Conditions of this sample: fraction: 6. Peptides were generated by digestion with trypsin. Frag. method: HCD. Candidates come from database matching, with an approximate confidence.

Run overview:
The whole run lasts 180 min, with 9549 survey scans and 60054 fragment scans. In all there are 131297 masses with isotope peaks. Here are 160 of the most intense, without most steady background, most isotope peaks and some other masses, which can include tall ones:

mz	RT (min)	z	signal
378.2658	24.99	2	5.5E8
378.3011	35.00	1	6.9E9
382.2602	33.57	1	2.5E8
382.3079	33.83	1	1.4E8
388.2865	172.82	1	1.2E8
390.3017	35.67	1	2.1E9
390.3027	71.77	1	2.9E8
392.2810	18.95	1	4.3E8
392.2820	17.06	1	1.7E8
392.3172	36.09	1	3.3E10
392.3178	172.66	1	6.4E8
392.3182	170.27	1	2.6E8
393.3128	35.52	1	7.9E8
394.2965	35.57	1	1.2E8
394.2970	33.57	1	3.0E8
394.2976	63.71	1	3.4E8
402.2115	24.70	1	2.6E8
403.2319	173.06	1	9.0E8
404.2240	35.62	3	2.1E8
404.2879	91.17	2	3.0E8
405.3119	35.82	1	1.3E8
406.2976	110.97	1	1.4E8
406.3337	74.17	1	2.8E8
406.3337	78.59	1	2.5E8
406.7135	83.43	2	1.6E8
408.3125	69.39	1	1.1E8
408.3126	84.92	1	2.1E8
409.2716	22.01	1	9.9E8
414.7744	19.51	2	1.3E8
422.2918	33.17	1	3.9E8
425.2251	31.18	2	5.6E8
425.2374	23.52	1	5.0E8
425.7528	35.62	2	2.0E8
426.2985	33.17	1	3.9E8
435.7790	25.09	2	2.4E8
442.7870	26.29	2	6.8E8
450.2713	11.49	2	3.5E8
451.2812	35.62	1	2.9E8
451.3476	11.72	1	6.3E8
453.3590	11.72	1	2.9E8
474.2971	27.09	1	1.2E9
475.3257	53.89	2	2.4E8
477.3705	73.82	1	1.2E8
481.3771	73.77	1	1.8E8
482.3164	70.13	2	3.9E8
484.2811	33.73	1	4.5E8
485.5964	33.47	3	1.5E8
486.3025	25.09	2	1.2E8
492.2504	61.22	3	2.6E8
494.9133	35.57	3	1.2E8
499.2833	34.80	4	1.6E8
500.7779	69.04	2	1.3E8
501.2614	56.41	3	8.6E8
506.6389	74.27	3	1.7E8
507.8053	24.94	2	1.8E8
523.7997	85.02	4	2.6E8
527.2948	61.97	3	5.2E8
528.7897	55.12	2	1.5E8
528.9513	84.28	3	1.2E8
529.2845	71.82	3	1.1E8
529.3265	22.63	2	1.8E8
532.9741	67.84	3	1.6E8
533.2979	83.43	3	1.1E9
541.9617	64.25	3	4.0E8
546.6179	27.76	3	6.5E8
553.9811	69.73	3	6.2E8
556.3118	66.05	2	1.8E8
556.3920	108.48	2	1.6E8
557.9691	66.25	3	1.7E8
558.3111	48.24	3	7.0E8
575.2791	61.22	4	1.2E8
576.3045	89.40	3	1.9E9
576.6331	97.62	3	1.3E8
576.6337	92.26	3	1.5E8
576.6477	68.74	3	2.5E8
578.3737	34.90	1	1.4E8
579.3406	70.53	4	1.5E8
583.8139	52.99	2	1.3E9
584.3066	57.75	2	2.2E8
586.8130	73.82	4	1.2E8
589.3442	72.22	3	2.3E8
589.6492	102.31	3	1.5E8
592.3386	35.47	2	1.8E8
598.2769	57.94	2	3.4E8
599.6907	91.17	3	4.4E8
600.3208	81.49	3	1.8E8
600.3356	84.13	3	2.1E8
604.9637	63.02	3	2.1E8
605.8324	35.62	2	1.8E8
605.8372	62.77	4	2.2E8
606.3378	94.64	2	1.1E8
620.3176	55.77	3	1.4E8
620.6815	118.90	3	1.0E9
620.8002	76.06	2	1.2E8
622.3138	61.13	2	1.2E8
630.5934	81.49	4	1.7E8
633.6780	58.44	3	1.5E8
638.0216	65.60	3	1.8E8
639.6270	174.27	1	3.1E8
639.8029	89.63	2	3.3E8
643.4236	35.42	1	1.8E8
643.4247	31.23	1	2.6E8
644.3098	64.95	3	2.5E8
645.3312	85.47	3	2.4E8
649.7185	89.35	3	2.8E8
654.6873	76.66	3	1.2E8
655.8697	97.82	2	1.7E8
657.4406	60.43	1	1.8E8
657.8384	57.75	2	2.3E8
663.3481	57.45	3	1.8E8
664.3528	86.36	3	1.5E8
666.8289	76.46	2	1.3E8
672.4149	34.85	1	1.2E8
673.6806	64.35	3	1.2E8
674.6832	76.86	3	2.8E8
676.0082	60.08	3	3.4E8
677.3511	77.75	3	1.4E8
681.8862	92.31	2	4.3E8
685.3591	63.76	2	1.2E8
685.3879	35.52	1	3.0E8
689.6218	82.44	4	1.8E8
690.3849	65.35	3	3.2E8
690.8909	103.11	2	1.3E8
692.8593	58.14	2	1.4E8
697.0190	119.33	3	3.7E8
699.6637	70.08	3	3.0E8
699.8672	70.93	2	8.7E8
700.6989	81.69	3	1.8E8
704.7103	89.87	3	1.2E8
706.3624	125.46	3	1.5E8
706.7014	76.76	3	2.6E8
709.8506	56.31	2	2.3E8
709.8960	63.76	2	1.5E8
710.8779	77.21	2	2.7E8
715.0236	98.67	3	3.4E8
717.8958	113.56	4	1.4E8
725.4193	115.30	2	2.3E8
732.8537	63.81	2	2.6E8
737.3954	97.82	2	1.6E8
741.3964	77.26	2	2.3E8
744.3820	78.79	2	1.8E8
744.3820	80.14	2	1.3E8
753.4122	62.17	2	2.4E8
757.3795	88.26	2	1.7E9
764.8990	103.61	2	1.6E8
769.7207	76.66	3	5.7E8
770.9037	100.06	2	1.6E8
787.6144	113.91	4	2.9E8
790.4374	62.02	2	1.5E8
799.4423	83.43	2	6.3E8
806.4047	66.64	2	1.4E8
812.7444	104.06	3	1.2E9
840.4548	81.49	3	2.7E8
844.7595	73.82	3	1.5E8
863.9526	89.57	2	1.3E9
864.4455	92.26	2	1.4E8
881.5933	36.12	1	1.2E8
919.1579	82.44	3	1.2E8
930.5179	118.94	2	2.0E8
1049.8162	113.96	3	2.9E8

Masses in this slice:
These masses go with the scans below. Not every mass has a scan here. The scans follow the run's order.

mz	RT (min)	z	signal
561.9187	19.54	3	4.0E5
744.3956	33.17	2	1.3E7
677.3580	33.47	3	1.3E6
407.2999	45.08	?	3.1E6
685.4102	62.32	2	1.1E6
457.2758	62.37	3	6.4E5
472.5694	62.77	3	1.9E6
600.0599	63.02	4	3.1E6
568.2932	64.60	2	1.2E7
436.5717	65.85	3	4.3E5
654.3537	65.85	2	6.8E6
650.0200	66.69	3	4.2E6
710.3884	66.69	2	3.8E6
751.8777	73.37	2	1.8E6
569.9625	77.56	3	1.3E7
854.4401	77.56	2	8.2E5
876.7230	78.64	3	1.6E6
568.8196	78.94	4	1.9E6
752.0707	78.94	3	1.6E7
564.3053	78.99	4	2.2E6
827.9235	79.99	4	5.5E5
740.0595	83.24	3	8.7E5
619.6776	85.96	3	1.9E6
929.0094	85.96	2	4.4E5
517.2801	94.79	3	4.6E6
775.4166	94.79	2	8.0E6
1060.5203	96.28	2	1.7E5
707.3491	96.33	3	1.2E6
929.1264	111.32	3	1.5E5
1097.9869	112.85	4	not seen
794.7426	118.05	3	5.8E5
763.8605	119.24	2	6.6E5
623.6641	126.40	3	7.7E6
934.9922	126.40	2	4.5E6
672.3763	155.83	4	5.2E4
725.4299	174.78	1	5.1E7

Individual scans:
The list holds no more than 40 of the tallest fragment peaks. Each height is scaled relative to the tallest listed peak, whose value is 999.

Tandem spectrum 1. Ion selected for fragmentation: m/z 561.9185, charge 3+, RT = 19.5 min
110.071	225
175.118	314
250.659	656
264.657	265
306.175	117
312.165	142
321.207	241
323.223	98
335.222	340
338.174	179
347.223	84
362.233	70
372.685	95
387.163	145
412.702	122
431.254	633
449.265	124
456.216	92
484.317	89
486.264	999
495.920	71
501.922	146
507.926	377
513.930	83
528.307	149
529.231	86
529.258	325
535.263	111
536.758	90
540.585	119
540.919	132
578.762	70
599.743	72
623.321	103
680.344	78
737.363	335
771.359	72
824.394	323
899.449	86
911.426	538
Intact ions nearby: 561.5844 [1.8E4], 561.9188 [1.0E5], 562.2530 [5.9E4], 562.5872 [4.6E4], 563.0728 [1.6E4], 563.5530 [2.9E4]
Putative IDs:
  (tmtpro)-GS(ph)PM(ox)SSGGHPVDR (prob. 0.98)
What each peak is:
| m/z | ion |
|---|---|
| 110.07 | immonium H |
| 175.12 | y1 |
| 312.17 | y5^2 |
| 362.23 | b1 |
| 412.70 | y8^2 |
| 431.25 | b2-H3PO4 |
| 456.22 | y9^2 |
| 486.26 | y4 |
| 528.31 | b3-H3PO4 |
| 529.23 | b2 |
| 529.26 | precursor-H3PO4^3 |
| 540.59 | precursor-CH4SO^3 |
| 540.92 | precursor-CH4SO^3 isotope |
| 599.74 | b9^2 |
| 623.32 | y5 |
| 680.34 | y6 |
| 737.36 | y7 |
| 824.39 | y8 |
| 911.43 | y9 |

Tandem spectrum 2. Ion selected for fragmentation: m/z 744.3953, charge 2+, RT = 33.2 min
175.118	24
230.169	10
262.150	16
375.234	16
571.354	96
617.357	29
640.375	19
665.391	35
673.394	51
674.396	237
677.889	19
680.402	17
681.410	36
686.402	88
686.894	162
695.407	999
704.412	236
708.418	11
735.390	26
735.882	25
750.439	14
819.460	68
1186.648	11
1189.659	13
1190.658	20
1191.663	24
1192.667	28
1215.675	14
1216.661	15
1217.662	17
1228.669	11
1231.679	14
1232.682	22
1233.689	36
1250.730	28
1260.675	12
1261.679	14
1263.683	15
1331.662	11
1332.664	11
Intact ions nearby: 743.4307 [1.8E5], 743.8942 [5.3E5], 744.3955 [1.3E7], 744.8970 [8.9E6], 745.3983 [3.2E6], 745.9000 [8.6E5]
Putative IDs:
  (tmtpro)-TTSRS(ph)PVLSR (prob. 0.80)
  other (prob. 0.20)
What each peak is:
| m/z | ion |
|---|---|
| 175.12 | y1 |
| 262.15 | y2 |
| 375.23 | y3 |
| 571.35 | y5 |
| 640.38 | y6-H3PO4 |
| 695.41 | precursor-H3PO4^2 |
| 735.39 | precursor-H2O^2 |
| 735.88 | precursor-NH3^2 |
| 750.44 | b4 |
| 819.46 | b5-H3PO4 |

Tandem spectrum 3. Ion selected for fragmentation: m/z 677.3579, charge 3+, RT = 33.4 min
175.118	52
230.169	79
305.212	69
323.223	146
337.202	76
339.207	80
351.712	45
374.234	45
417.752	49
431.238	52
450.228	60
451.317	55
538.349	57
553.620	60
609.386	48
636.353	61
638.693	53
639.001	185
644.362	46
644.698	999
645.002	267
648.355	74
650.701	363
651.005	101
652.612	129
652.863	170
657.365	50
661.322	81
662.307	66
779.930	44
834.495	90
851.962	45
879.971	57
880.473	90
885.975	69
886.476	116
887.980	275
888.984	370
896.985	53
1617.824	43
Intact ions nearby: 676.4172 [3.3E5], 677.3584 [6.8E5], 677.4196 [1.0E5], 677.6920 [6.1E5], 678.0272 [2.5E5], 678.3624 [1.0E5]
Putative IDs:
  (tmtpro)-S(ph)TARPNGQPQASK(tmtpro) (prob. 0.85)
  other (prob. 0.15)
What each peak is:
| m/z | ion |
|---|---|
| 305.21 | whole tag |
| 351.71 | b4-H3PO4^2 |
| 417.75 | y5^2 |
| 451.32 | y1 |
| 538.35 | y2 |
| 609.39 | y3 |
| 644.70 | precursor-H3PO4^3 |
| 779.93 | y12^2 |
| 834.50 | y5 |

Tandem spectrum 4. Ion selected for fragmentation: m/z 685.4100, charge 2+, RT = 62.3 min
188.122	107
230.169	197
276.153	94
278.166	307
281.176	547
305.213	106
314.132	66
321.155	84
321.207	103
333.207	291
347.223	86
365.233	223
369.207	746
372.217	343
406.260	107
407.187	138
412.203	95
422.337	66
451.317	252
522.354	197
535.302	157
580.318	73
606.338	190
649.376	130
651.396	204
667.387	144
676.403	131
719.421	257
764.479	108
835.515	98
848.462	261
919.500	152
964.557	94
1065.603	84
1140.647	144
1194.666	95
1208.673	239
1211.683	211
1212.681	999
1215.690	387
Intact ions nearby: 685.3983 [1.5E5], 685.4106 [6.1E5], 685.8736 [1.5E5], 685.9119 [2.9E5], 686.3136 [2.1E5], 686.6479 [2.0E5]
Putative IDs:
  (tmtpro)-TEAIEAK(tmtpro) (prob. 0.99)
What each peak is:
| m/z | ion |
|---|---|
| 305.21 | whole tag |
| 406.26 | b1 |
| 451.32 | y1 |
| 522.35 | y2 |
| 535.30 | b2 |
| 606.34 | b3 |
| 651.40 | y3 |
| 676.40 | precursor-H2O^2 |
| 719.42 | b4 |
| 764.48 | y4 |
| 835.52 | y5 |
| 848.46 | b5 |
| 919.50 | b6 |
| 964.56 | y6 |

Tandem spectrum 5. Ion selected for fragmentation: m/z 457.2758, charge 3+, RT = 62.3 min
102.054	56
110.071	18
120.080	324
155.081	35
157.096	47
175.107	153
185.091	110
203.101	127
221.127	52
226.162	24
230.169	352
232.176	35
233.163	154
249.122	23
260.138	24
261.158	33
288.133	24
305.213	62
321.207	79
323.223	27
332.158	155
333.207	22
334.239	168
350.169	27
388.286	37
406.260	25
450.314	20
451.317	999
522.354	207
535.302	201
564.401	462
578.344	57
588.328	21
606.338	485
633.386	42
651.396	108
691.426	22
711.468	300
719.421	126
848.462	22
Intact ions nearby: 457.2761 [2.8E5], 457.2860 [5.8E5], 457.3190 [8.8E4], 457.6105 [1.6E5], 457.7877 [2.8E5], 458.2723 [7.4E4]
Same neutral mass as scan 4, at another charge and at about the same time. Shared peaks include scan 4's b1, b2, b3, b4, b5, y1, y2 and y3.
Putative IDs:
  (tmtpro)-TEAIEAK(tmtpro) (prob. 0.99)
What each peak is:
| m/z | ion |
|---|---|
| 102.05 | immonium E |
| 226.16 | y1^2 |
| 305.21 | whole tag |
| 406.26 | b1 |
| 451.32 | y1 |
| 522.35 | y2 |
| 535.30 | b2 |
| 578.34 | a3 |
| 588.33 | b3-H2O |
| 606.34 | b3 |
| 633.39 | y3-H2O |
| 651.40 | y3 |
| 691.43 | a4 |
| 719.42 | b4 |
| 848.46 | b5 |

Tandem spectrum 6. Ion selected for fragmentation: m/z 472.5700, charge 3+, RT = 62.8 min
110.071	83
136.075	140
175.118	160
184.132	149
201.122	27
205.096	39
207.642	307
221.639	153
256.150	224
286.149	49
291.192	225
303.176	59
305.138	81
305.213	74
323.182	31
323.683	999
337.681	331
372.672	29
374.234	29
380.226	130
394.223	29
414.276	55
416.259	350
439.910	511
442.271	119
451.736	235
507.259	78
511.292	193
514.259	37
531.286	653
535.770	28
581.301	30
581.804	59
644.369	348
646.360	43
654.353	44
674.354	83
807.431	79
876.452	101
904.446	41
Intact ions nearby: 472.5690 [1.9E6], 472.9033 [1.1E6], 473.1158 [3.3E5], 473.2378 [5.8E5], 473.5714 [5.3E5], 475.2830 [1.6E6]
Putative IDs:
  (tmtpro)-HS(ph)YIDLQR (prob. 0.99)
What each peak is:
| m/z | ion |
|---|---|
| 110.07 | immonium H |
| 136.08 | immonium Y |
| 175.12 | y1 |
| 221.64 | b1^2 |
| 256.15 | b2-H3PO4^2 |
| 286.15 | y2-NH3 |
| 303.18 | y2 |
| 305.14 | b2^2 |
| 305.21 | whole tag |
| 337.68 | b3-H3PO4^2 |
| 394.22 | b4-H3PO4^2 |
| 414.28 | a1 |
| 416.26 | y3 |
| 439.91 | precursor-H3PO4^3 |
| 442.27 | b1 |
| 451.74 | b5-H3PO4^2 |
| 511.29 | b2-H3PO4 |
| 514.26 | y4-NH3 |
| 531.29 | y4 |
| 644.37 | y5 |
| 674.35 | b3-H3PO4 |
| 807.43 | y6 |
| 876.45 | y7-H3PO4 |

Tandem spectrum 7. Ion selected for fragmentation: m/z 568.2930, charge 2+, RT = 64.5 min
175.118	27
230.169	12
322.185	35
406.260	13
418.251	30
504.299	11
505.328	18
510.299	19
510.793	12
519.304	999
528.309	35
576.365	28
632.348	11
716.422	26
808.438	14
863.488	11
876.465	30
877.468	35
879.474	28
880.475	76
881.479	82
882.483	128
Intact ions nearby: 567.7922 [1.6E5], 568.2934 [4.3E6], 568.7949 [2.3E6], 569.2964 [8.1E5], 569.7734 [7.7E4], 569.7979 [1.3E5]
Putative IDs:
  (tmtpro)-TVAAS(ph)FR (prob. 0.75)
  other (prob. 0.25)
What each peak is:
| m/z | ion |
|---|---|
| 175.12 | y1 |
| 322.19 | y2 |
| 406.26 | b1 |
| 505.33 | b2 |
| 519.30 | precursor-H3PO4^2 |
| 576.37 | b3 |
| 632.35 | y6-H3PO4 |
| 716.42 | b5-H3PO4 |
| 863.49 | b6-H3PO4 |

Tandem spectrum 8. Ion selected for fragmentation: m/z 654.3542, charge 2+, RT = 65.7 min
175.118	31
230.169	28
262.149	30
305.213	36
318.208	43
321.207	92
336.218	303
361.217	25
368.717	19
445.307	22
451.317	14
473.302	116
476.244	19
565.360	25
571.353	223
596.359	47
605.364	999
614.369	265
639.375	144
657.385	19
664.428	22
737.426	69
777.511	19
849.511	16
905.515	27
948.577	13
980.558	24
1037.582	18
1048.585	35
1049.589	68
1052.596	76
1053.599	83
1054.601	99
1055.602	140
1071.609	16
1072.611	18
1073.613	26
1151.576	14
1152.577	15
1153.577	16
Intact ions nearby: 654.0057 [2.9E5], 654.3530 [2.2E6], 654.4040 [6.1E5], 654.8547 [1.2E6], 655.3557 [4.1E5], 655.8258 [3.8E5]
Putative IDs:
  (tmtpro)-PAPS(ph)PIVSR (prob. 0.99)
What each peak is:
| m/z | ion |
|---|---|
| 175.12 | y1 |
| 262.15 | y2 |
| 305.21 | whole tag |
| 361.22 | y3 |
| 445.31 | a2 |
| 473.30 | b2 |
| 571.35 | y5 |
| 605.36 | precursor-H3PO4^2 |
| 639.38 | b4-H3PO4 |
| 737.43 | y7-H3PO4 |
| 849.51 | b6-H3PO4 |
| 948.58 | b7-H3PO4 |

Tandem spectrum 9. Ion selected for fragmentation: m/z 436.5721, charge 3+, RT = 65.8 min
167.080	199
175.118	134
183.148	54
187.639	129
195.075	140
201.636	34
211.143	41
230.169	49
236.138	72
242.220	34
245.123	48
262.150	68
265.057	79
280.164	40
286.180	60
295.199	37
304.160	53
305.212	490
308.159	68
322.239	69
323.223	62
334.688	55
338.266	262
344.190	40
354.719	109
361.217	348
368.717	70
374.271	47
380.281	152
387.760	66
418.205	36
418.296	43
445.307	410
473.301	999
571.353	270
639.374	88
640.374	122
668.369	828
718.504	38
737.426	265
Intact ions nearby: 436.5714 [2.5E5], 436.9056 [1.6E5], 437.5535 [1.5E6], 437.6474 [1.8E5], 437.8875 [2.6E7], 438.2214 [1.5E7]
Same neutral mass as scan 8, at another charge and at about the same time. The peaks in common include that scan's b2, y1, y2, y3 and y5.
Putative IDs:
  (tmtpro)-PAPS(ph)PIVSR (prob. 0.99)
What each peak is:
| m/z | ion |
|---|---|
| 175.12 | y1 |
| 183.15 | internal-PI-CO |
| 211.14 | internal-PI |
| 245.12 | y2-NH3 |
| 262.15 | y2 |
| 265.06 | internal-PS(ph) |
| 286.18 | y5^2 |
| 305.21 | whole tag |
| 344.19 | y3-NH3 |
| 361.22 | y3 |
| 374.27 | a1 |
| 418.21 | y7^2 |
| 445.31 | a2 |
| 473.30 | b2 |
| 571.35 | y5 |
| 639.37 | b4-H3PO4 |
| 640.37 | y6-H3PO4 |
| 737.43 | y7-H3PO4 |

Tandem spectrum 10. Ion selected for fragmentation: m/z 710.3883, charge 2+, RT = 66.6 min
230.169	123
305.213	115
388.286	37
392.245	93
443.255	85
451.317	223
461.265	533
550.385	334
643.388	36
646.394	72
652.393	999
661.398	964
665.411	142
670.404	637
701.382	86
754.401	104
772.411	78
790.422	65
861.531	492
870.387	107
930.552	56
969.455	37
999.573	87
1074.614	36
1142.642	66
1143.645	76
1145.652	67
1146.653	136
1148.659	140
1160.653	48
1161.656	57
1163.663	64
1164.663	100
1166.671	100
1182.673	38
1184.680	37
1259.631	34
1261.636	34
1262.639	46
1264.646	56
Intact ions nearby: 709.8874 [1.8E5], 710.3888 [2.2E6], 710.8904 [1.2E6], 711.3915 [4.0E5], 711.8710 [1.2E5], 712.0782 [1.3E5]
Putative IDs:
  (tmtpro)-SS(ph)PDVVK(tmtpro) (prob. 0.80)
  (tmtpro)-SS(ph)PVDVK(tmtpro) (prob. 0.15)
What each peak is (top candidate):
| m/z | ion |
|---|---|
| 305.21 | whole tag |
| 392.25 | b1 |
| 451.32 | y1 |
| 461.27 | b2-H3PO4 |
| 550.39 | y2 |
| 661.40 | precursor-H3PO4^2 |
| 701.38 | precursor-H2O^2 |
| 772.41 | b5-H3PO4 |
| 861.53 | y5 |
| 870.39 | b5 |
| 930.55 | y6-H3PO4 |
| 969.46 | b6 |

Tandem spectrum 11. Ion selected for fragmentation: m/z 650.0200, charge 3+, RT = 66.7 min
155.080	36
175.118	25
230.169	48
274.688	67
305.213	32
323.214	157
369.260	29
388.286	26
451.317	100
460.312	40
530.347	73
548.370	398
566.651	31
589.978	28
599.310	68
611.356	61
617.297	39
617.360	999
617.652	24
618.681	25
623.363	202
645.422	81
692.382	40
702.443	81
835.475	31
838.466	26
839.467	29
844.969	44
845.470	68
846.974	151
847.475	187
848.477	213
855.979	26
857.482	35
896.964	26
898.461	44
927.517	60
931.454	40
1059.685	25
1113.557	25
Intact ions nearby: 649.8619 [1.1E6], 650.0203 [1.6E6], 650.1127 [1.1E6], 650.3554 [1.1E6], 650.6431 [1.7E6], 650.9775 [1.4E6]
Putative IDs:
  (tmtpro)-K(tmtpro)LS(ph)SNLGGPGSSR (prob. 0.40)
  other (prob. 0.60)
What each peak is:
| m/z | ion |
|---|---|
| 175.12 | y1 |
| 305.21 | whole tag |
| 369.26 | b1^2 |
| 460.31 | b3-H3PO4^2 |
| 617.30 | y7 |
| 617.36 | precursor-H3PO4^3 |
| 931.45 | y10 |
| 1113.56 | y12-H3PO4 |

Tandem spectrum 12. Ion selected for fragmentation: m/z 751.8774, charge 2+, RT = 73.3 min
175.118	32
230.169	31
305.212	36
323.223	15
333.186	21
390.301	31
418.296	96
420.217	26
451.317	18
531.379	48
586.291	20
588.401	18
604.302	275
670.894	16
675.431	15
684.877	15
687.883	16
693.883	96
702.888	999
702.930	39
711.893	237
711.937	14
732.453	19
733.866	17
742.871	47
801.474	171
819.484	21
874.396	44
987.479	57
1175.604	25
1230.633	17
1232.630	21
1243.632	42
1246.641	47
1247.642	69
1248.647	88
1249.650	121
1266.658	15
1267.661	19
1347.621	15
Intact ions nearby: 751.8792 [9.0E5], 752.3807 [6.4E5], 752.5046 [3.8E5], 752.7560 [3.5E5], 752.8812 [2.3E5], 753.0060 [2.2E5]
Putative IDs:
  (tmtpro)-LLGSGS(ph)PSSSAR (prob. 0.90)
  (tmtpro)-LLGSGSPS(ph)SSAR (prob. 0.05)
What each peak is (top candidate):
| m/z | ion |
|---|---|
| 175.12 | y1 |
| 305.21 | whole tag |
| 333.19 | y3 |
| 390.30 | a1 |
| 418.30 | b1 |
| 420.22 | y4 |
| 531.38 | b2 |
| 586.29 | y6-H2O |
| 588.40 | b3 |
| 604.30 | y6 |
| 675.43 | b4 |
| 702.89 | precursor-H3PO4^2 |
| 732.45 | b5 |
| 742.87 | precursor-H2O^2 |
| 801.47 | b6-H3PO4 |
| 874.40 | y10-H3PO4 |
| 987.48 | y11-H3PO4 |

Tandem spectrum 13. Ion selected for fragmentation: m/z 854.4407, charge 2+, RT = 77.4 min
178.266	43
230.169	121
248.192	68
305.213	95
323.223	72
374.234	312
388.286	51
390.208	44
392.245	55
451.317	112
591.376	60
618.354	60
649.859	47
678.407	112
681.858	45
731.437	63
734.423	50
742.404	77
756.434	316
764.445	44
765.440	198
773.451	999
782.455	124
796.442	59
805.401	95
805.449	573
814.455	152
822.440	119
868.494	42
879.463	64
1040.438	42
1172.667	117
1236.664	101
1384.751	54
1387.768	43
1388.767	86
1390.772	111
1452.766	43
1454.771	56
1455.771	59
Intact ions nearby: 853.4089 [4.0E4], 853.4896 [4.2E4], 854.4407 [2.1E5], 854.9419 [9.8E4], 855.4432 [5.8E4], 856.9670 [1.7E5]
Putative IDs:
  (tmtpro)-S(ph)PFLHSGM(ox)K(tmtpro) (prob. 0.90)
What each peak is:
| m/z | ion |
|---|---|
| 305.21 | whole tag |
| 451.32 | y1 |
| 591.38 | y3-CH4SO |
| 618.35 | b3-H3PO4 |
| 678.41 | y4-CH4SO |
| 731.44 | b4-H3PO4 |
| 742.40 | y4 |
| 805.45 | precursor-H3PO4^2 |
| 822.44 | precursor-CH4SO^2 |
| 868.49 | b5-H3PO4 |
| 879.46 | y5 |
| 1172.67 | y8-CH4SO |
| 1236.66 | y8 |

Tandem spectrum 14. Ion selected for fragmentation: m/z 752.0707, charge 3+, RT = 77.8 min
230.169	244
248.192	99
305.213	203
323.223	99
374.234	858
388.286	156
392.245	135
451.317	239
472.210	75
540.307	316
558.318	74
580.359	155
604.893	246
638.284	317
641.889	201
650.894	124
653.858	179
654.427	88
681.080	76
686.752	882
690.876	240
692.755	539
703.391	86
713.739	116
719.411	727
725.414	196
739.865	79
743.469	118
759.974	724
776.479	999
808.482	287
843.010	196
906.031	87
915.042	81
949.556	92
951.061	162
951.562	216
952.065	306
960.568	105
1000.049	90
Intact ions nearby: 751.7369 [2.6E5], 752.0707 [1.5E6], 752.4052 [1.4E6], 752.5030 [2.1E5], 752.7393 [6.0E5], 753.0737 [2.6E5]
Putative IDs:
  (tmtpro)-S(ph)PS(ph)PNVK(tmtpro)PVEK(tmtpro) (prob. 0.99)
What each peak is:
| m/z | ion |
|---|---|
| 305.21 | whole tag |
| 451.32 | y1 |
| 472.21 | b1 |
| 580.36 | y2 |
| 604.89 | y5^2 |
| 638.28 | b3-H3PO4 |
| 654.43 | y6^2 |
| 690.88 | b7-H3PO4^2 |
| 719.41 | precursor-H3PO4^3 |
| 739.87 | b7^2 |
| 743.47 | internal-PNVK(tmtpro) |
| 759.97 | y8^2 |
| 776.48 | y4 |
| 843.01 | y10-H3PO4^2 |

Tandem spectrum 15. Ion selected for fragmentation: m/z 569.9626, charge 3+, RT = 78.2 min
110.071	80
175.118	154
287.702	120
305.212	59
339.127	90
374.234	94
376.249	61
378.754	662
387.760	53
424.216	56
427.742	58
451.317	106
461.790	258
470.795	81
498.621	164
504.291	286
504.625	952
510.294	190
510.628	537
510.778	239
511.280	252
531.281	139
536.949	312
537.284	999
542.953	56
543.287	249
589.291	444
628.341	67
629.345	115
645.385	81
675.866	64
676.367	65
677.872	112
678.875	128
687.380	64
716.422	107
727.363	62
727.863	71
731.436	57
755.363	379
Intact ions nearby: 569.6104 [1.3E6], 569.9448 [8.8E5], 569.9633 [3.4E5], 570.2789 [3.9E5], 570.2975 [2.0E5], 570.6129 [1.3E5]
Putative IDs: unidentified

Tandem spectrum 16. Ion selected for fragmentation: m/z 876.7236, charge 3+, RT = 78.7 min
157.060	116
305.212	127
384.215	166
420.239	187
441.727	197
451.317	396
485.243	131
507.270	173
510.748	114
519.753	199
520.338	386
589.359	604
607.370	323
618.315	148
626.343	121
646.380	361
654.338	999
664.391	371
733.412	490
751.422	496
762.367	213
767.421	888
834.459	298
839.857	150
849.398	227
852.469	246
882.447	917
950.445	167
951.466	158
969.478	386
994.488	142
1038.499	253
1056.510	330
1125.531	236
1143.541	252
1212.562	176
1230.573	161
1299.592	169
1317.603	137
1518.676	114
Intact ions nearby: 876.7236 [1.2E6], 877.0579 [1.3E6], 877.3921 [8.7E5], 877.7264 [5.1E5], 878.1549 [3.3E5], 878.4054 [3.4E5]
Putative IDs:
  (tmtpro)-DSFIDSSSSSSNC(cam)TSGSS(ph)K(tmtpro) (prob. 0.99)
What each peak is:
| m/z | ion |
|---|---|
| 305.21 | whole tag |
| 420.24 | b1 |
| 451.32 | y1 |
| 507.27 | b2 |
| 520.34 | y2-H3PO4 |
| 607.37 | y3-H3PO4 |
| 618.32 | y2 |
| 626.34 | a3 |
| 654.34 | b3 |
| 664.39 | y4-H3PO4 |
| 751.42 | y5-H3PO4 |
| 762.37 | y4 |
| 767.42 | b4 |
| 849.40 | y5 |
| 852.47 | y6-H3PO4 |
| 882.45 | b5 |
| 950.45 | y6 |
| 951.47 | b6-H2O |
| 969.48 | b6 |
| 1038.50 | b7-H2O |
| 1056.51 | b7 |
| 1125.53 | b8-H2O |
| 1143.54 | b8 |
| 1212.56 | b9-H2O |
| 1230.57 | b9 |
| 1299.59 | b10-H2O |
| 1317.60 | b10 |
| 1518.68 | b12 |

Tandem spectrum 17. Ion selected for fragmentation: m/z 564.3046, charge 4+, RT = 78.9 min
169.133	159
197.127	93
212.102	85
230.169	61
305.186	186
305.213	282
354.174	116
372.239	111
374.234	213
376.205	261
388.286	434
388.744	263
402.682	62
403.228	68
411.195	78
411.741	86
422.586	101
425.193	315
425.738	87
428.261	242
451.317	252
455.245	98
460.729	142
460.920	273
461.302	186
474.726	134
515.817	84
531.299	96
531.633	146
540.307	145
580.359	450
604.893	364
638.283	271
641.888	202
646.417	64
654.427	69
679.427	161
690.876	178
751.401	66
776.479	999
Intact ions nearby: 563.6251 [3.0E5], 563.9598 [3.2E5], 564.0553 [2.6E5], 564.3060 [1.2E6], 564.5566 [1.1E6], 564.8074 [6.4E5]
The same neutral mass as scan 14, at another charge. Shared peaks include scan 14's y1, y2, y4, y5^2 and y6^2.
Putative IDs:
  (tmtpro)-S(ph)PS(ph)PNVK(tmtpro)PVEK(tmtpro) (prob. 0.99)
What each peak is:
| m/z | ion |
|---|---|
| 305.21 | whole tag |
| 388.74 | y4^2 |
| 451.32 | y1 |
| 580.36 | y2 |
| 604.89 | y5^2 |
| 638.28 | b3-H3PO4 |
| 646.42 | internal-NVK(tmtpro) |
| 654.43 | y6^2 |
| 679.43 | y3 |
| 690.88 | b7-H3PO4^2 |
| 776.48 | y4 |

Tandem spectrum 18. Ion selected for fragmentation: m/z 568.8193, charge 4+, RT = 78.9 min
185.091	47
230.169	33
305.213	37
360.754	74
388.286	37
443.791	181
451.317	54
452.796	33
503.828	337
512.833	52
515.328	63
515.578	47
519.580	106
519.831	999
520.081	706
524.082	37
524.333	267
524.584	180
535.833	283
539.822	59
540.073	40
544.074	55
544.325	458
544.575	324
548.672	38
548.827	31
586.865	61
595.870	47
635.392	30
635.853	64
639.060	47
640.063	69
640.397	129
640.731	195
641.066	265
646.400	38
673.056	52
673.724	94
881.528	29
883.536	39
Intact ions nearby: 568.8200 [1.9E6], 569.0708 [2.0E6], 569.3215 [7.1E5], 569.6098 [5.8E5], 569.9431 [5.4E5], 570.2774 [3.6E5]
Putative IDs:
  (tmtpro)-SK(tmtpro)LS(ph)PS(ph)PSLRK(tmtpro) (prob. 0.30)
  (tmtpro)-SK(tmtpro)LS(ph)PSPS(ph)LRK(tmtpro) (prob. 0.30)
  other (prob. 0.40)
What each peak is (top candidate):
| m/z | ion |
|---|---|
| 305.21 | whole tag |
| 360.75 | y3^2 |
| 443.79 | y5-H2O^2 |
| 451.32 | y1 |
| 452.80 | y5^2 |
| 503.83 | b4-H3PO4^2 |
| 535.83 | y7-H3PO4^2 |
| 544.33 | precursor-H3PO4^4 |
| 544.58 | precursor-H3PO4^4 isotope |
| 635.85 | b6-H3PO4^2 |

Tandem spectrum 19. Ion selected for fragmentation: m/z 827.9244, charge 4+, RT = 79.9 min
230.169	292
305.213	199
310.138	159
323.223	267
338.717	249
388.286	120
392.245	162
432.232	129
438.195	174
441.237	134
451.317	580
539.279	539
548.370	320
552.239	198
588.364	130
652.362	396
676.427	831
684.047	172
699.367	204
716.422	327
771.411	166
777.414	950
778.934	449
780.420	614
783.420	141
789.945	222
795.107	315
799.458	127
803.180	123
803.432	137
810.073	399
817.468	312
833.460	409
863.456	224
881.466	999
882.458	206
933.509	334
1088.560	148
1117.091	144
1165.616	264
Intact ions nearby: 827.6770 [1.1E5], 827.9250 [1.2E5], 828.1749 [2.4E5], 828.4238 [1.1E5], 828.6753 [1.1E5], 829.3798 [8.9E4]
Putative IDs:
  (tmtpro)-SM(ox)LQTPPDQNLSGSK(tmtpro)S(ph)PC(cam)PQK(tmtpro) (prob. 0.80)
  (tmtpro)-SM(ox)LQTPPDQNLSGS(ph)K(tmtpro)SPC(cam)PQK(tmtpro) (prob. 0.15)
What each peak is (top candidate):
| m/z | ion |
|---|---|
| 305.21 | whole tag |
| 310.14 | internal-PPD |
| 338.72 | y3^2 |
| 392.25 | b1 |
| 438.20 | internal-PPDQ |
| 451.32 | y1 |
| 539.28 | b2 |
| 552.24 | internal-PPDQN |
| 588.36 | b3-CH4SO |
| 652.36 | b3 |
| 676.43 | y3 |
| 716.42 | b4-CH4SO |
| 780.42 | b4 |
| 789.95 | y9-H3PO4^2 |
| 803.43 | precursor-H3PO4^4 |
| 810.07 | y16^3 |
| 817.47 | b5-CH4SO |
| 833.46 | y10-H3PO4^2 |
| 863.46 | b5-H2O |
| 881.47 | b5 |
| 933.51 | y5 |
| 1117.09 | y15-H3PO4^2 |
| 1165.62 | y16-H3PO4^2 |

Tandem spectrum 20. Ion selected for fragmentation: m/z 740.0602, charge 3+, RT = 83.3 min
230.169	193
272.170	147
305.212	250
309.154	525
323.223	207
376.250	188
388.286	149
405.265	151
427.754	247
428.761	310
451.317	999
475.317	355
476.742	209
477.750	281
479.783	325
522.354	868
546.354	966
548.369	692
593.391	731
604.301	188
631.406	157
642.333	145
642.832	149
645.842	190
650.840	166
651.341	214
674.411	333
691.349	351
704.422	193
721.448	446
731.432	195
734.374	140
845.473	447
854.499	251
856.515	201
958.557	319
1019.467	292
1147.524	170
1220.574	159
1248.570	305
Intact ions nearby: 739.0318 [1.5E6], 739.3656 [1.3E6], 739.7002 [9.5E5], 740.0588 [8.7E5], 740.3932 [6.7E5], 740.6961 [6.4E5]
Putative IDs:
  (tmtpro)-AVAQGNLSS(ph)ADVQAAK(tmtpro) (prob. 0.50)
  (tmtpro)-AVAQGNLS(ph)SADVQAAK(tmtpro) (prob. 0.45)
What each peak is (top candidate):
| m/z | ion |
|---|---|
| 305.21 | whole tag |
| 376.25 | b1 |
| 451.32 | y1 |
| 475.32 | b2 |
| 522.35 | y2 |
| 546.35 | b3 |
| 593.39 | y3 |
| 674.41 | b4 |
| 704.42 | y4-NH3 |
| 721.45 | y4 |
| 731.43 | b5 |
| 845.47 | b6 |
| 958.56 | b7 |

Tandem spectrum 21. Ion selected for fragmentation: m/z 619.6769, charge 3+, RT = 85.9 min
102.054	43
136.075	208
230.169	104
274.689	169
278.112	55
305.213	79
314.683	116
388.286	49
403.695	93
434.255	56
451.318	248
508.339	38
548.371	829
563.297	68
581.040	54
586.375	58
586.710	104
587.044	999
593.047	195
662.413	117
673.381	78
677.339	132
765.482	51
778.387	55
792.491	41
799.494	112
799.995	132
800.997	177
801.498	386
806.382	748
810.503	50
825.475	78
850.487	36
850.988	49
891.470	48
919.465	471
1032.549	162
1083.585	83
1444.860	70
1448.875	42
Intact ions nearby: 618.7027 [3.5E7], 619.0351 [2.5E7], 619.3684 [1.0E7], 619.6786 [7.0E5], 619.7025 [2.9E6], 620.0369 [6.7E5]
Putative IDs:
  (tmtpro)-EENEIIYNPK(tmtpro) (prob. 0.99)
What each peak is:
| m/z | ion |
|---|---|
| 102.05 | immonium E |
| 136.08 | immonium Y |
| 274.69 | y2^2 |
| 278.11 | internal-YN |
| 305.21 | whole tag |
| 434.26 | b1 |
| 451.32 | y1 |
| 548.37 | y2 |
| 563.30 | b2 |
| 662.41 | y3 |
| 677.34 | b3 |
| 778.39 | a4 |
| 806.38 | b4 |
| 825.48 | y4 |
| 891.47 | a5 |
| 919.47 | b5 |
| 1032.55 | b6 |

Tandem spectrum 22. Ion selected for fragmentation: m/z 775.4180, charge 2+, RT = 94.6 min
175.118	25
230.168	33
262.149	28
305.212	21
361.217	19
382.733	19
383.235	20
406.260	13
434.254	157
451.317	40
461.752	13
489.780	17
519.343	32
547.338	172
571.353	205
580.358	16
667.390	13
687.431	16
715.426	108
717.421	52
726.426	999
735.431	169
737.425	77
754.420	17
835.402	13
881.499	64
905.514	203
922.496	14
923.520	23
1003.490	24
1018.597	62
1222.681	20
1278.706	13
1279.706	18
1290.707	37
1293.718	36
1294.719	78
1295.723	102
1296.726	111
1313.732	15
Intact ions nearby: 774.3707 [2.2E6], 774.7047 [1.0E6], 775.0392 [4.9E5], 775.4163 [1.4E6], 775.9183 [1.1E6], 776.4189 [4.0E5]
Against scan 9, the neutral mass is about 242.13 Da heavier. Shared peaks include that scan's y1, y2, y3 and y5. Moved by the same mass: that scan's b2 to 715.43 (b4 here).
Putative IDs:
  (tmtpro)-EIPAPS(ph)PIVSR (prob. 0.99)
What each peak is:
| m/z | ion |
|---|---|
| 175.12 | y1 |
| 262.15 | y2 |
| 305.21 | whole tag |
| 361.22 | y3 |
| 406.26 | a1 |
| 434.25 | b1 |
| 519.34 | a2 |
| 547.34 | b2 |
| 571.35 | y5 |
| 687.43 | a4 |
| 715.43 | b4 |
| 726.43 | precursor-H3PO4^2 |
| 737.43 | y7-H3PO4 |
| 835.40 | y7 |
| 881.50 | b6-H3PO4 |
| 905.51 | y9-H3PO4 |
| 1003.49 | y9 |
| 1018.60 | y10-H3PO4 |

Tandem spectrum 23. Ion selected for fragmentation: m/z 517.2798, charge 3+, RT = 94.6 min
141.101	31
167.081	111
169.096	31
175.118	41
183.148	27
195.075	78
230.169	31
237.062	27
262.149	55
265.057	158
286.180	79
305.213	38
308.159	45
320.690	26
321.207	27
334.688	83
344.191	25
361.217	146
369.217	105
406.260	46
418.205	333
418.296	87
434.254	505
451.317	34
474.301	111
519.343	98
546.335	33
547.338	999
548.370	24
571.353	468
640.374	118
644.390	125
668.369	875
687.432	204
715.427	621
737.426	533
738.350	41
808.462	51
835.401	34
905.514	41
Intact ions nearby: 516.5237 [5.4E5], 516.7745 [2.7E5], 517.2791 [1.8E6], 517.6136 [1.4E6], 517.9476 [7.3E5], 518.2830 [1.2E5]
The same neutral mass as scan 22, at another charge and at about the same time. Shared peaks include that scan's b1, b2, b4, y1, y2, y3, y5 and y7.
Putative IDs:
  (tmtpro)-EIPAPS(ph)PIVSR (prob. 0.99)
What each peak is:
| m/z | ion |
|---|---|
| 141.10 | internal-PA-CO |
| 169.10 | internal-PA |
| 175.12 | y1 |
| 237.06 | internal-PS(ph)-CO |
| 262.15 | y2 |
| 265.06 | internal-PS(ph) |
| 286.18 | y5^2 |
| 305.21 | whole tag |
| 320.69 | y6-H3PO4^2 |
| 344.19 | y3-NH3 |
| 361.22 | y3 |
| 369.22 | y7-H3PO4^2 |
| 406.26 | a1 |
| 418.21 | y7^2 |
| 434.25 | b1 |
| 474.30 | y4 |
| 519.34 | a2 |
| 547.34 | b2 |
| 571.35 | y5 |
| 640.37 | y6-H3PO4 |
| 644.39 | b3 |
| 687.43 | a4 |
| 715.43 | b4 |
| 737.43 | y7-H3PO4 |
| 738.35 | y6 |
| 808.46 | y8-H3PO4 |
| 835.40 | y7 |
| 905.51 | y9-H3PO4 |

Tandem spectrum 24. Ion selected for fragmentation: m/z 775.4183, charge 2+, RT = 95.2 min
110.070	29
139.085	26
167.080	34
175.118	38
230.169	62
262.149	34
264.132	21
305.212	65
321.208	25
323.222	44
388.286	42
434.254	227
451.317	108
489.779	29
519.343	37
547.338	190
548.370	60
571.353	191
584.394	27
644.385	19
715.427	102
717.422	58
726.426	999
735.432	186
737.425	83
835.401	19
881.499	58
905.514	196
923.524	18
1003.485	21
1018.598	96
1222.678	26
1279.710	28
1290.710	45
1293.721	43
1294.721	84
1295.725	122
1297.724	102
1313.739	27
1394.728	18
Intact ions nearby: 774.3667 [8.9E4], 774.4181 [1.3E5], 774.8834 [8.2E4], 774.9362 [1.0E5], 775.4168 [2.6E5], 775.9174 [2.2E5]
Same precursor as scan 22. Recurring here: that scan's b1, b2, b4, y1, y2, y5, y7 and y9.
Putative IDs:
  (tmtpro)-EIPAPS(ph)PIVSR (prob. 0.99)
What each peak is:
| m/z | ion |
|---|---|
| 175.12 | y1 |
| 262.15 | y2 |
| 305.21 | whole tag |
| 434.25 | b1 |
| 519.34 | a2 |
| 547.34 | b2 |
| 571.35 | y5 |
| 644.39 | b3 |
| 715.43 | b4 |
| 726.43 | precursor-H3PO4^2 |
| 737.43 | y7-H3PO4 |
| 835.40 | y7 |
| 881.50 | b6-H3PO4 |
| 905.51 | y9-H3PO4 |
| 1003.49 | y9 |
| 1018.60 | y10-H3PO4 |

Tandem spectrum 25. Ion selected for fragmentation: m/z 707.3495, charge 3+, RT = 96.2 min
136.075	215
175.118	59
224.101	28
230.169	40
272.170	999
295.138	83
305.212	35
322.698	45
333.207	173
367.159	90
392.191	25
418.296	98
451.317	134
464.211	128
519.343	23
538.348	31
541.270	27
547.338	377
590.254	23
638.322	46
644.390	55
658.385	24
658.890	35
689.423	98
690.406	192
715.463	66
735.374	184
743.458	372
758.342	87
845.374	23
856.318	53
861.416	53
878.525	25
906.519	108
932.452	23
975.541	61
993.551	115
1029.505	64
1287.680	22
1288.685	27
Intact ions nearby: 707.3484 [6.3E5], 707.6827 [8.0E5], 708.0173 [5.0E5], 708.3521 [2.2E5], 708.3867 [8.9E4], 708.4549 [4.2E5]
Putative IDs:
  (tmtpro)-LEPVYSPAGS(ph)PPPGDPR (prob. 0.98)
What each peak is:
| m/z | ion |
|---|---|
| 136.08 | immonium Y |
| 175.12 | y1 |
| 272.17 | y2 |
| 305.21 | whole tag |
| 367.16 | internal-PPGD |
| 418.30 | b1 |
| 464.21 | internal-PPPGD |
| 519.34 | a2 |
| 541.27 | y5 |
| 547.34 | b2 |
| 638.32 | y6 |
| 644.39 | b3 |
| 715.46 | a4 |
| 735.37 | y7 |
| 743.46 | b4 |
| 861.42 | y9-H3PO4 |
| 878.53 | a5 |
| 906.52 | b5 |
| 932.45 | y10-H3PO4 |
| 975.54 | b6-H2O |
| 993.55 | b6 |
| 1029.51 | y11-H3PO4 |
| 1287.68 | b10-H3PO4 |
| 1288.69 | b10-H3PO4 isotope |

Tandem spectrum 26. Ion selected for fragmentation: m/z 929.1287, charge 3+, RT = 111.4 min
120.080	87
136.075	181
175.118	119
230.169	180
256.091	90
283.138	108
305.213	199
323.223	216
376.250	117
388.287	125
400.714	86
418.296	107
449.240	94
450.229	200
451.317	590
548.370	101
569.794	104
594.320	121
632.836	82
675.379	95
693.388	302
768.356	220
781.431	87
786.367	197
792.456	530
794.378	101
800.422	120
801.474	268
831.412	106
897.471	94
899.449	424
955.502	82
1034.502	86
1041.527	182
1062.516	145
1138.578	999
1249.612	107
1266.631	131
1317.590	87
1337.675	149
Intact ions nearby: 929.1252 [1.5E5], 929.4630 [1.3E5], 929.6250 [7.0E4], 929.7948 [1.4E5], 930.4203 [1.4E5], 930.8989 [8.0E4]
Putative IDs:
  (tmtpro)-AS(ph)GSVLYGESLAQPSGPPQGELTR (prob. 0.80)
  (tmtpro)-ASGS(ph)VLYGESLAQPSGPPQGELTR (prob. 0.10)
  other (prob. 0.10)
What each peak is (top candidate):
| m/z | ion |
|---|---|
| 136.08 | immonium Y |
| 175.12 | y1 |
| 283.14 | internal-PQG |
| 305.21 | whole tag |
| 376.25 | b1 |
| 400.71 | y7^2 |
| 449.24 | y8^2 |
| 569.79 | y11^2 |
| 768.36 | b5-H2O |
| 786.37 | b5 |
| 800.42 | y7 |
| 801.47 | b6-H3PO4 |
| 897.47 | y8 |
| 899.45 | b6 |
| 1041.53 | y10 |
| 1062.52 | b7 |
| 1138.58 | y11 |
| 1249.61 | y12-NH3 |
| 1266.63 | y12 |
| 1317.59 | b10-H2O |
| 1337.68 | y13 |

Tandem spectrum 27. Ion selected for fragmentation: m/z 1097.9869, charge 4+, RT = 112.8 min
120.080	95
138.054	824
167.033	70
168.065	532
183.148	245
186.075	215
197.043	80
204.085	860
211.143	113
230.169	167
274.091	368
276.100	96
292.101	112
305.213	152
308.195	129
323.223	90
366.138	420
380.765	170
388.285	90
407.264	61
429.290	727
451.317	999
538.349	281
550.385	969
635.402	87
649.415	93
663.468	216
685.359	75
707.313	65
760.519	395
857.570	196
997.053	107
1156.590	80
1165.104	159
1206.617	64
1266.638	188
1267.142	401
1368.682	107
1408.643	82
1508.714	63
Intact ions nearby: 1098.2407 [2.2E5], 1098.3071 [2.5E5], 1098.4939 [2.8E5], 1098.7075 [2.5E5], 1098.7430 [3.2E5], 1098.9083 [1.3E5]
Putative IDs:
  (tmtpro)-DGDDEWTSVVVANVSK(tmtpro), glycosylated (about 2060 Da of glycan, composition uncertain) (prob. 0.90)
What each peak is:
| m/z | ion |
|---|---|
| 138.05 | HexNAc fragment oxonium |
| 168.07 | HexNAc-2H2O oxonium |
| 186.08 | HexNAc-H2O oxonium |
| 204.09 | HexNAc oxonium |
| 274.09 | NeuAc-H2O oxonium |
| 292.10 | NeuAc oxonium |
| 305.21 | whole tag |
| 366.14 | HexHexNAc oxonium |
| 451.32 | y1 |
| 538.35 | y2 |
| 707.31 | b4 |
| 1165.10 | Y0^2 |
| 1266.64 | Y1^2 |
| 1267.14 | Y1^2 isotope |
| 1408.64 | b10 |

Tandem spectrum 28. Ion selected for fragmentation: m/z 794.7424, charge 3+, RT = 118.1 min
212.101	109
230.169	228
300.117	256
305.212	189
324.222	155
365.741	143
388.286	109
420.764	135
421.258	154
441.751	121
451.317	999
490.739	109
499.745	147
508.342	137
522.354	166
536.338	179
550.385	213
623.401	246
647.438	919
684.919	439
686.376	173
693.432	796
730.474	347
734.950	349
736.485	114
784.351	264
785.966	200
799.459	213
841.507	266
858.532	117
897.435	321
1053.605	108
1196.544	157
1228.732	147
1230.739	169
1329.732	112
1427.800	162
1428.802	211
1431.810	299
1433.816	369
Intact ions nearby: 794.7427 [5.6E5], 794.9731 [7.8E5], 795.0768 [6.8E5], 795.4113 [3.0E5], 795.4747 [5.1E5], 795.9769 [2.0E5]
Putative IDs:
  (tmtpro)-SS(ph)GPALTESLVQT(ph)PVK(tmtpro) (prob. 0.65)
  (tmtpro)-S(ph)SGPALTESLVQT(ph)PVK(tmtpro) (prob. 0.20)
  other (prob. 0.15)
What each peak is (top candidate):
| m/z | ion |
|---|---|
| 305.21 | whole tag |
| 324.22 | y3^2 |
| 365.74 | y4-H3PO4^2 |
| 451.32 | y1 |
| 550.39 | y2 |
| 647.44 | y3 |
| 686.38 | b5-H3PO4 |
| 730.47 | y4-H3PO4 |
| 784.35 | b5 |
| 799.46 | b6-H3PO4 |
| 858.53 | y5-H3PO4 |
| 897.44 | b6 |
| 1196.54 | b9-H2O |

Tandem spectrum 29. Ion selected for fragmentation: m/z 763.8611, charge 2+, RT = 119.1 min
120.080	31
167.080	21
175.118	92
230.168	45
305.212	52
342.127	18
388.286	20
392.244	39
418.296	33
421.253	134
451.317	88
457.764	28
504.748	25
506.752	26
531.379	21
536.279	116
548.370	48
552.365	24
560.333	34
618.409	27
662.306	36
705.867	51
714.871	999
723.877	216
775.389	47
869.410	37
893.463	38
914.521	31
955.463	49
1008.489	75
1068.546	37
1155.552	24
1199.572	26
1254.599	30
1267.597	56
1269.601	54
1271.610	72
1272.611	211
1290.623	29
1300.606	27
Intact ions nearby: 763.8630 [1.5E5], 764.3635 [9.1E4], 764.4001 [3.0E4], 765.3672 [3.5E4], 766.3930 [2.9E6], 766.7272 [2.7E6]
Putative IDs:
  (tmtpro)-SVS(ph)FADDFVR (prob. 0.95)
What each peak is:
| m/z | ion |
|---|---|
| 120.08 | immonium F |
| 175.12 | y1 |
| 305.21 | whole tag |
| 392.24 | b1 |
| 421.25 | y3 |
| 536.28 | y4 |
| 560.33 | b3-H3PO4 |
| 714.87 | precursor-H3PO4^2 |
| 869.41 | y7 |
| 893.46 | b6-H3PO4 |
| 1008.49 | b7-H3PO4 |
| 1155.55 | b8-H3PO4 |

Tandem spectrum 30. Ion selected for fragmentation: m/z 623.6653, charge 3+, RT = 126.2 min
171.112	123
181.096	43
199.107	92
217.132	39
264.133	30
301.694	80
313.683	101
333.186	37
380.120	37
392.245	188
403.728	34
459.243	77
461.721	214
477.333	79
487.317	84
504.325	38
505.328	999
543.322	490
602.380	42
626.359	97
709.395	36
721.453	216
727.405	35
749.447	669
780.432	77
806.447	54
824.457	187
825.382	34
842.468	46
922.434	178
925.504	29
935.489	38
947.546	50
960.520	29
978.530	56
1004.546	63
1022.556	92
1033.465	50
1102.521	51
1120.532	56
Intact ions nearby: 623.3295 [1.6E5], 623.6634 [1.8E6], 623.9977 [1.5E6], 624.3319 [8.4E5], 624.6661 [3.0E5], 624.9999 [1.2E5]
Putative IDs:
  (tmtpro)-SIPFPTPTT(ph)PLTGR (prob. 0.98)
What each peak is:
| m/z | ion |
|---|---|
| 171.11 | internal-PT-CO |
| 181.10 | internal-PT-H2O |
| 199.11 | internal-PT |
| 313.68 | y6-H3PO4^2 |
| 333.19 | y3 |
| 380.12 | internal-PTT(ph) |
| 392.25 | b1 |
| 461.72 | y8^2 |
| 477.33 | a2 |
| 487.32 | b2-H2O |
| 505.33 | b2 |
| 543.32 | y5 |
| 602.38 | b3 |
| 626.36 | y6-H3PO4 |
| 721.45 | a4 |
| 727.41 | y7-H3PO4 |
| 749.45 | b4 |
| 824.46 | y8-H3PO4 |
| 825.38 | y7 |
| 922.43 | y8 |
| 925.50 | y9-H3PO4 |
| 947.55 | b6 |
| 1022.56 | y10-H3PO4 |
| 1102.52 | y10-H2O |
| 1120.53 | y10 |

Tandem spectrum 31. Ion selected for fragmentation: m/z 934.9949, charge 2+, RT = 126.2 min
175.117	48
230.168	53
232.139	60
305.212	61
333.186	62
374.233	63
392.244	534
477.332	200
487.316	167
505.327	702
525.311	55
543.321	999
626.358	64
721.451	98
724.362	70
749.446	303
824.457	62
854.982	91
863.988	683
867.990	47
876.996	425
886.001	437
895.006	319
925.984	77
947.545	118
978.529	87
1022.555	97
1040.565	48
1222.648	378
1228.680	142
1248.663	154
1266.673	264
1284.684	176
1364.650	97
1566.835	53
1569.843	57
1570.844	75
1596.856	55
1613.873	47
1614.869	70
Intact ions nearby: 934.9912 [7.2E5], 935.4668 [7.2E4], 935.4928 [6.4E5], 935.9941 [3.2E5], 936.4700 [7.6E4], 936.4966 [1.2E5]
Same neutral mass as scan 30, in a different charge state and at about the same time. The peaks in common include that scan's b1, b2, b4, b6, y3 and y5.
Putative IDs:
  (tmtpro)-SIPFPTPTT(ph)PLTGR (prob. 0.95)
What each peak is:
| m/z | ion |
|---|---|
| 175.12 | y1 |
| 232.14 | y2 |
| 305.21 | whole tag |
| 333.19 | y3 |
| 392.24 | b1 |
| 477.33 | a2 |
| 487.32 | b2-H2O |
| 505.33 | b2 |
| 525.31 | y5-H2O |
| 543.32 | y5 |
| 626.36 | y6-H3PO4 |
| 721.45 | a4 |
| 749.45 | b4 |
| 824.46 | y8-H3PO4 |
| 886.00 | precursor-H3PO4^2 |
| 925.98 | precursor-H2O^2 |
| 947.55 | b6 |
| 1022.56 | y10-H3PO4 |
| 1228.68 | b9-H3PO4 |
| 1266.67 | y12-H3PO4 |
| 1364.65 | y12 |

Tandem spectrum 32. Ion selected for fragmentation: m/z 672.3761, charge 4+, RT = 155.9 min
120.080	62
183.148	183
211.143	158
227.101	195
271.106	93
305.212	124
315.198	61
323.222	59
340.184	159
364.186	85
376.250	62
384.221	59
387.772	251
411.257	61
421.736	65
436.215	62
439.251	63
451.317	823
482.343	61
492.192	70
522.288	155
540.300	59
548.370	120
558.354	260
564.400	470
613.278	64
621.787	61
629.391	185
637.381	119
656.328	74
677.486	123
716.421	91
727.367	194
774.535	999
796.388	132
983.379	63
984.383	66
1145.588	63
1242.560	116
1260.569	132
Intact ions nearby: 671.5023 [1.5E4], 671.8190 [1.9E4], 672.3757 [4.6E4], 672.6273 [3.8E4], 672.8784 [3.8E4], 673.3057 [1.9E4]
Putative IDs:
  (tmtpro)-AS(ph)LASSGSSQPELVTIPLIK(tmtpro) (prob. 0.90)
What each peak is:
| m/z | ion |
|---|---|
| 183.15 | internal-IP-CO |
| 211.14 | internal-IP |
| 227.10 | internal-PE |
| 305.21 | whole tag |
| 340.18 | internal-PEL |
| 376.25 | b1 |
| 387.77 | y4^2 |
| 411.26 | internal-VTIP |
| 439.25 | internal-PELV |
| 451.32 | y1 |
| 540.30 | internal-PELVT |
| 558.35 | b3-H3PO4 |
| 564.40 | y2 |
| 629.39 | b4-H3PO4 |
| 656.33 | b3 |
| 677.49 | y3 |
| 716.42 | b5-H3PO4 |
| 727.37 | b4 |
| 774.54 | y4 |
| 796.39 | b5-H2O |
| 1242.56 | b10-H2O |
| 1260.57 | b10 |

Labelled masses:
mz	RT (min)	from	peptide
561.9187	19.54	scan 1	(tmtpro)-GS(ph)PM(ox)SSGGHPVDR
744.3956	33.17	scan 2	(tmtpro)-TTSRS(ph)PVLSR (uncertain)
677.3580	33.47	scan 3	(tmtpro)-S(ph)TARPNGQPQASK(tmtpro)
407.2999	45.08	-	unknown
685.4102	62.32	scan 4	(tmtpro)-TEAIEAK(tmtpro)
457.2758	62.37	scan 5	(tmtpro)-TEAIEAK(tmtpro)
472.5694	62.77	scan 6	(tmtpro)-HS(ph)YIDLQR
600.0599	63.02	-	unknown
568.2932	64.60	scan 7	(tmtpro)-TVAAS(ph)FR (uncertain)
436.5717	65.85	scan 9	(tmtpro)-PAPS(ph)PIVSR
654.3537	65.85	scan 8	(tmtpro)-PAPS(ph)PIVSR
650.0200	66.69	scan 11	(tmtpro)-K(tmtpro)LS(ph)SNLGGPGSSR (only a guess)
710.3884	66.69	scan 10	(tmtpro)-SS(ph)PDVVK(tmtpro) (uncertain)
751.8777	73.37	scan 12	(tmtpro)-LLGSGS(ph)PSSSAR (site uncertain)
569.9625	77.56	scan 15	unknown
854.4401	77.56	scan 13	(tmtpro)-S(ph)PFLHSGM(ox)K(tmtpro)
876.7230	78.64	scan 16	(tmtpro)-DSFIDSSSSSSNC(cam)TSGSS(ph)K(tmtpro)
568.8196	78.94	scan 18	(tmtpro)-SK(tmtpro)LS(ph)PS(ph)PSLRK(tmtpro) (only a guess)
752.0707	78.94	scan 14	(tmtpro)-S(ph)PS(ph)PNVK(tmtpro)PVEK(tmtpro)
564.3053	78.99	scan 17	(tmtpro)-S(ph)PS(ph)PNVK(tmtpro)PVEK(tmtpro)
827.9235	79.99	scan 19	(tmtpro)-SM(ox)LQTPPDQNLSGSK(tmtpro)S(ph)PC(cam)PQK(tmtpro) (site uncertain)
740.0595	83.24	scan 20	(tmtpro)-AVAQGNLSS(ph)ADVQAAK(tmtpro) (site uncertain)
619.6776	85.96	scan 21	(tmtpro)-EENEIIYNPK(tmtpro)
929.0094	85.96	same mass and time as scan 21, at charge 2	(tmtpro)-EENEIIYNPK(tmtpro)
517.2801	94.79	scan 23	(tmtpro)-EIPAPS(ph)PIVSR
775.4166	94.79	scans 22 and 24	(tmtpro)-EIPAPS(ph)PIVSR
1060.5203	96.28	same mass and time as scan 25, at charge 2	(tmtpro)-LEPVYSPAGS(ph)PPPGDPR
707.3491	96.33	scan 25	(tmtpro)-LEPVYSPAGS(ph)PPPGDPR
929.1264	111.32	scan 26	(tmtpro)-AS(ph)GSVLYGESLAQPSGPPQGELTR (site uncertain)
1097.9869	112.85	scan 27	(tmtpro)-DGDDEWTSVVVANVSK(tmtpro) plus an N-glycan near 2060 Da; its composition is open
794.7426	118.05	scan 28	(tmtpro)-SS(ph)GPALTESLVQT(ph)PVK(tmtpro) (uncertain)
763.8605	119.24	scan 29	(tmtpro)-SVS(ph)FADDFVR
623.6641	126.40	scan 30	(tmtpro)-SIPFPTPTT(ph)PLTGR
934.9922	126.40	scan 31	(tmtpro)-SIPFPTPTT(ph)PLTGR
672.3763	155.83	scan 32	(tmtpro)-AS(ph)LASSGSSQPELVTIPLIK(tmtpro)
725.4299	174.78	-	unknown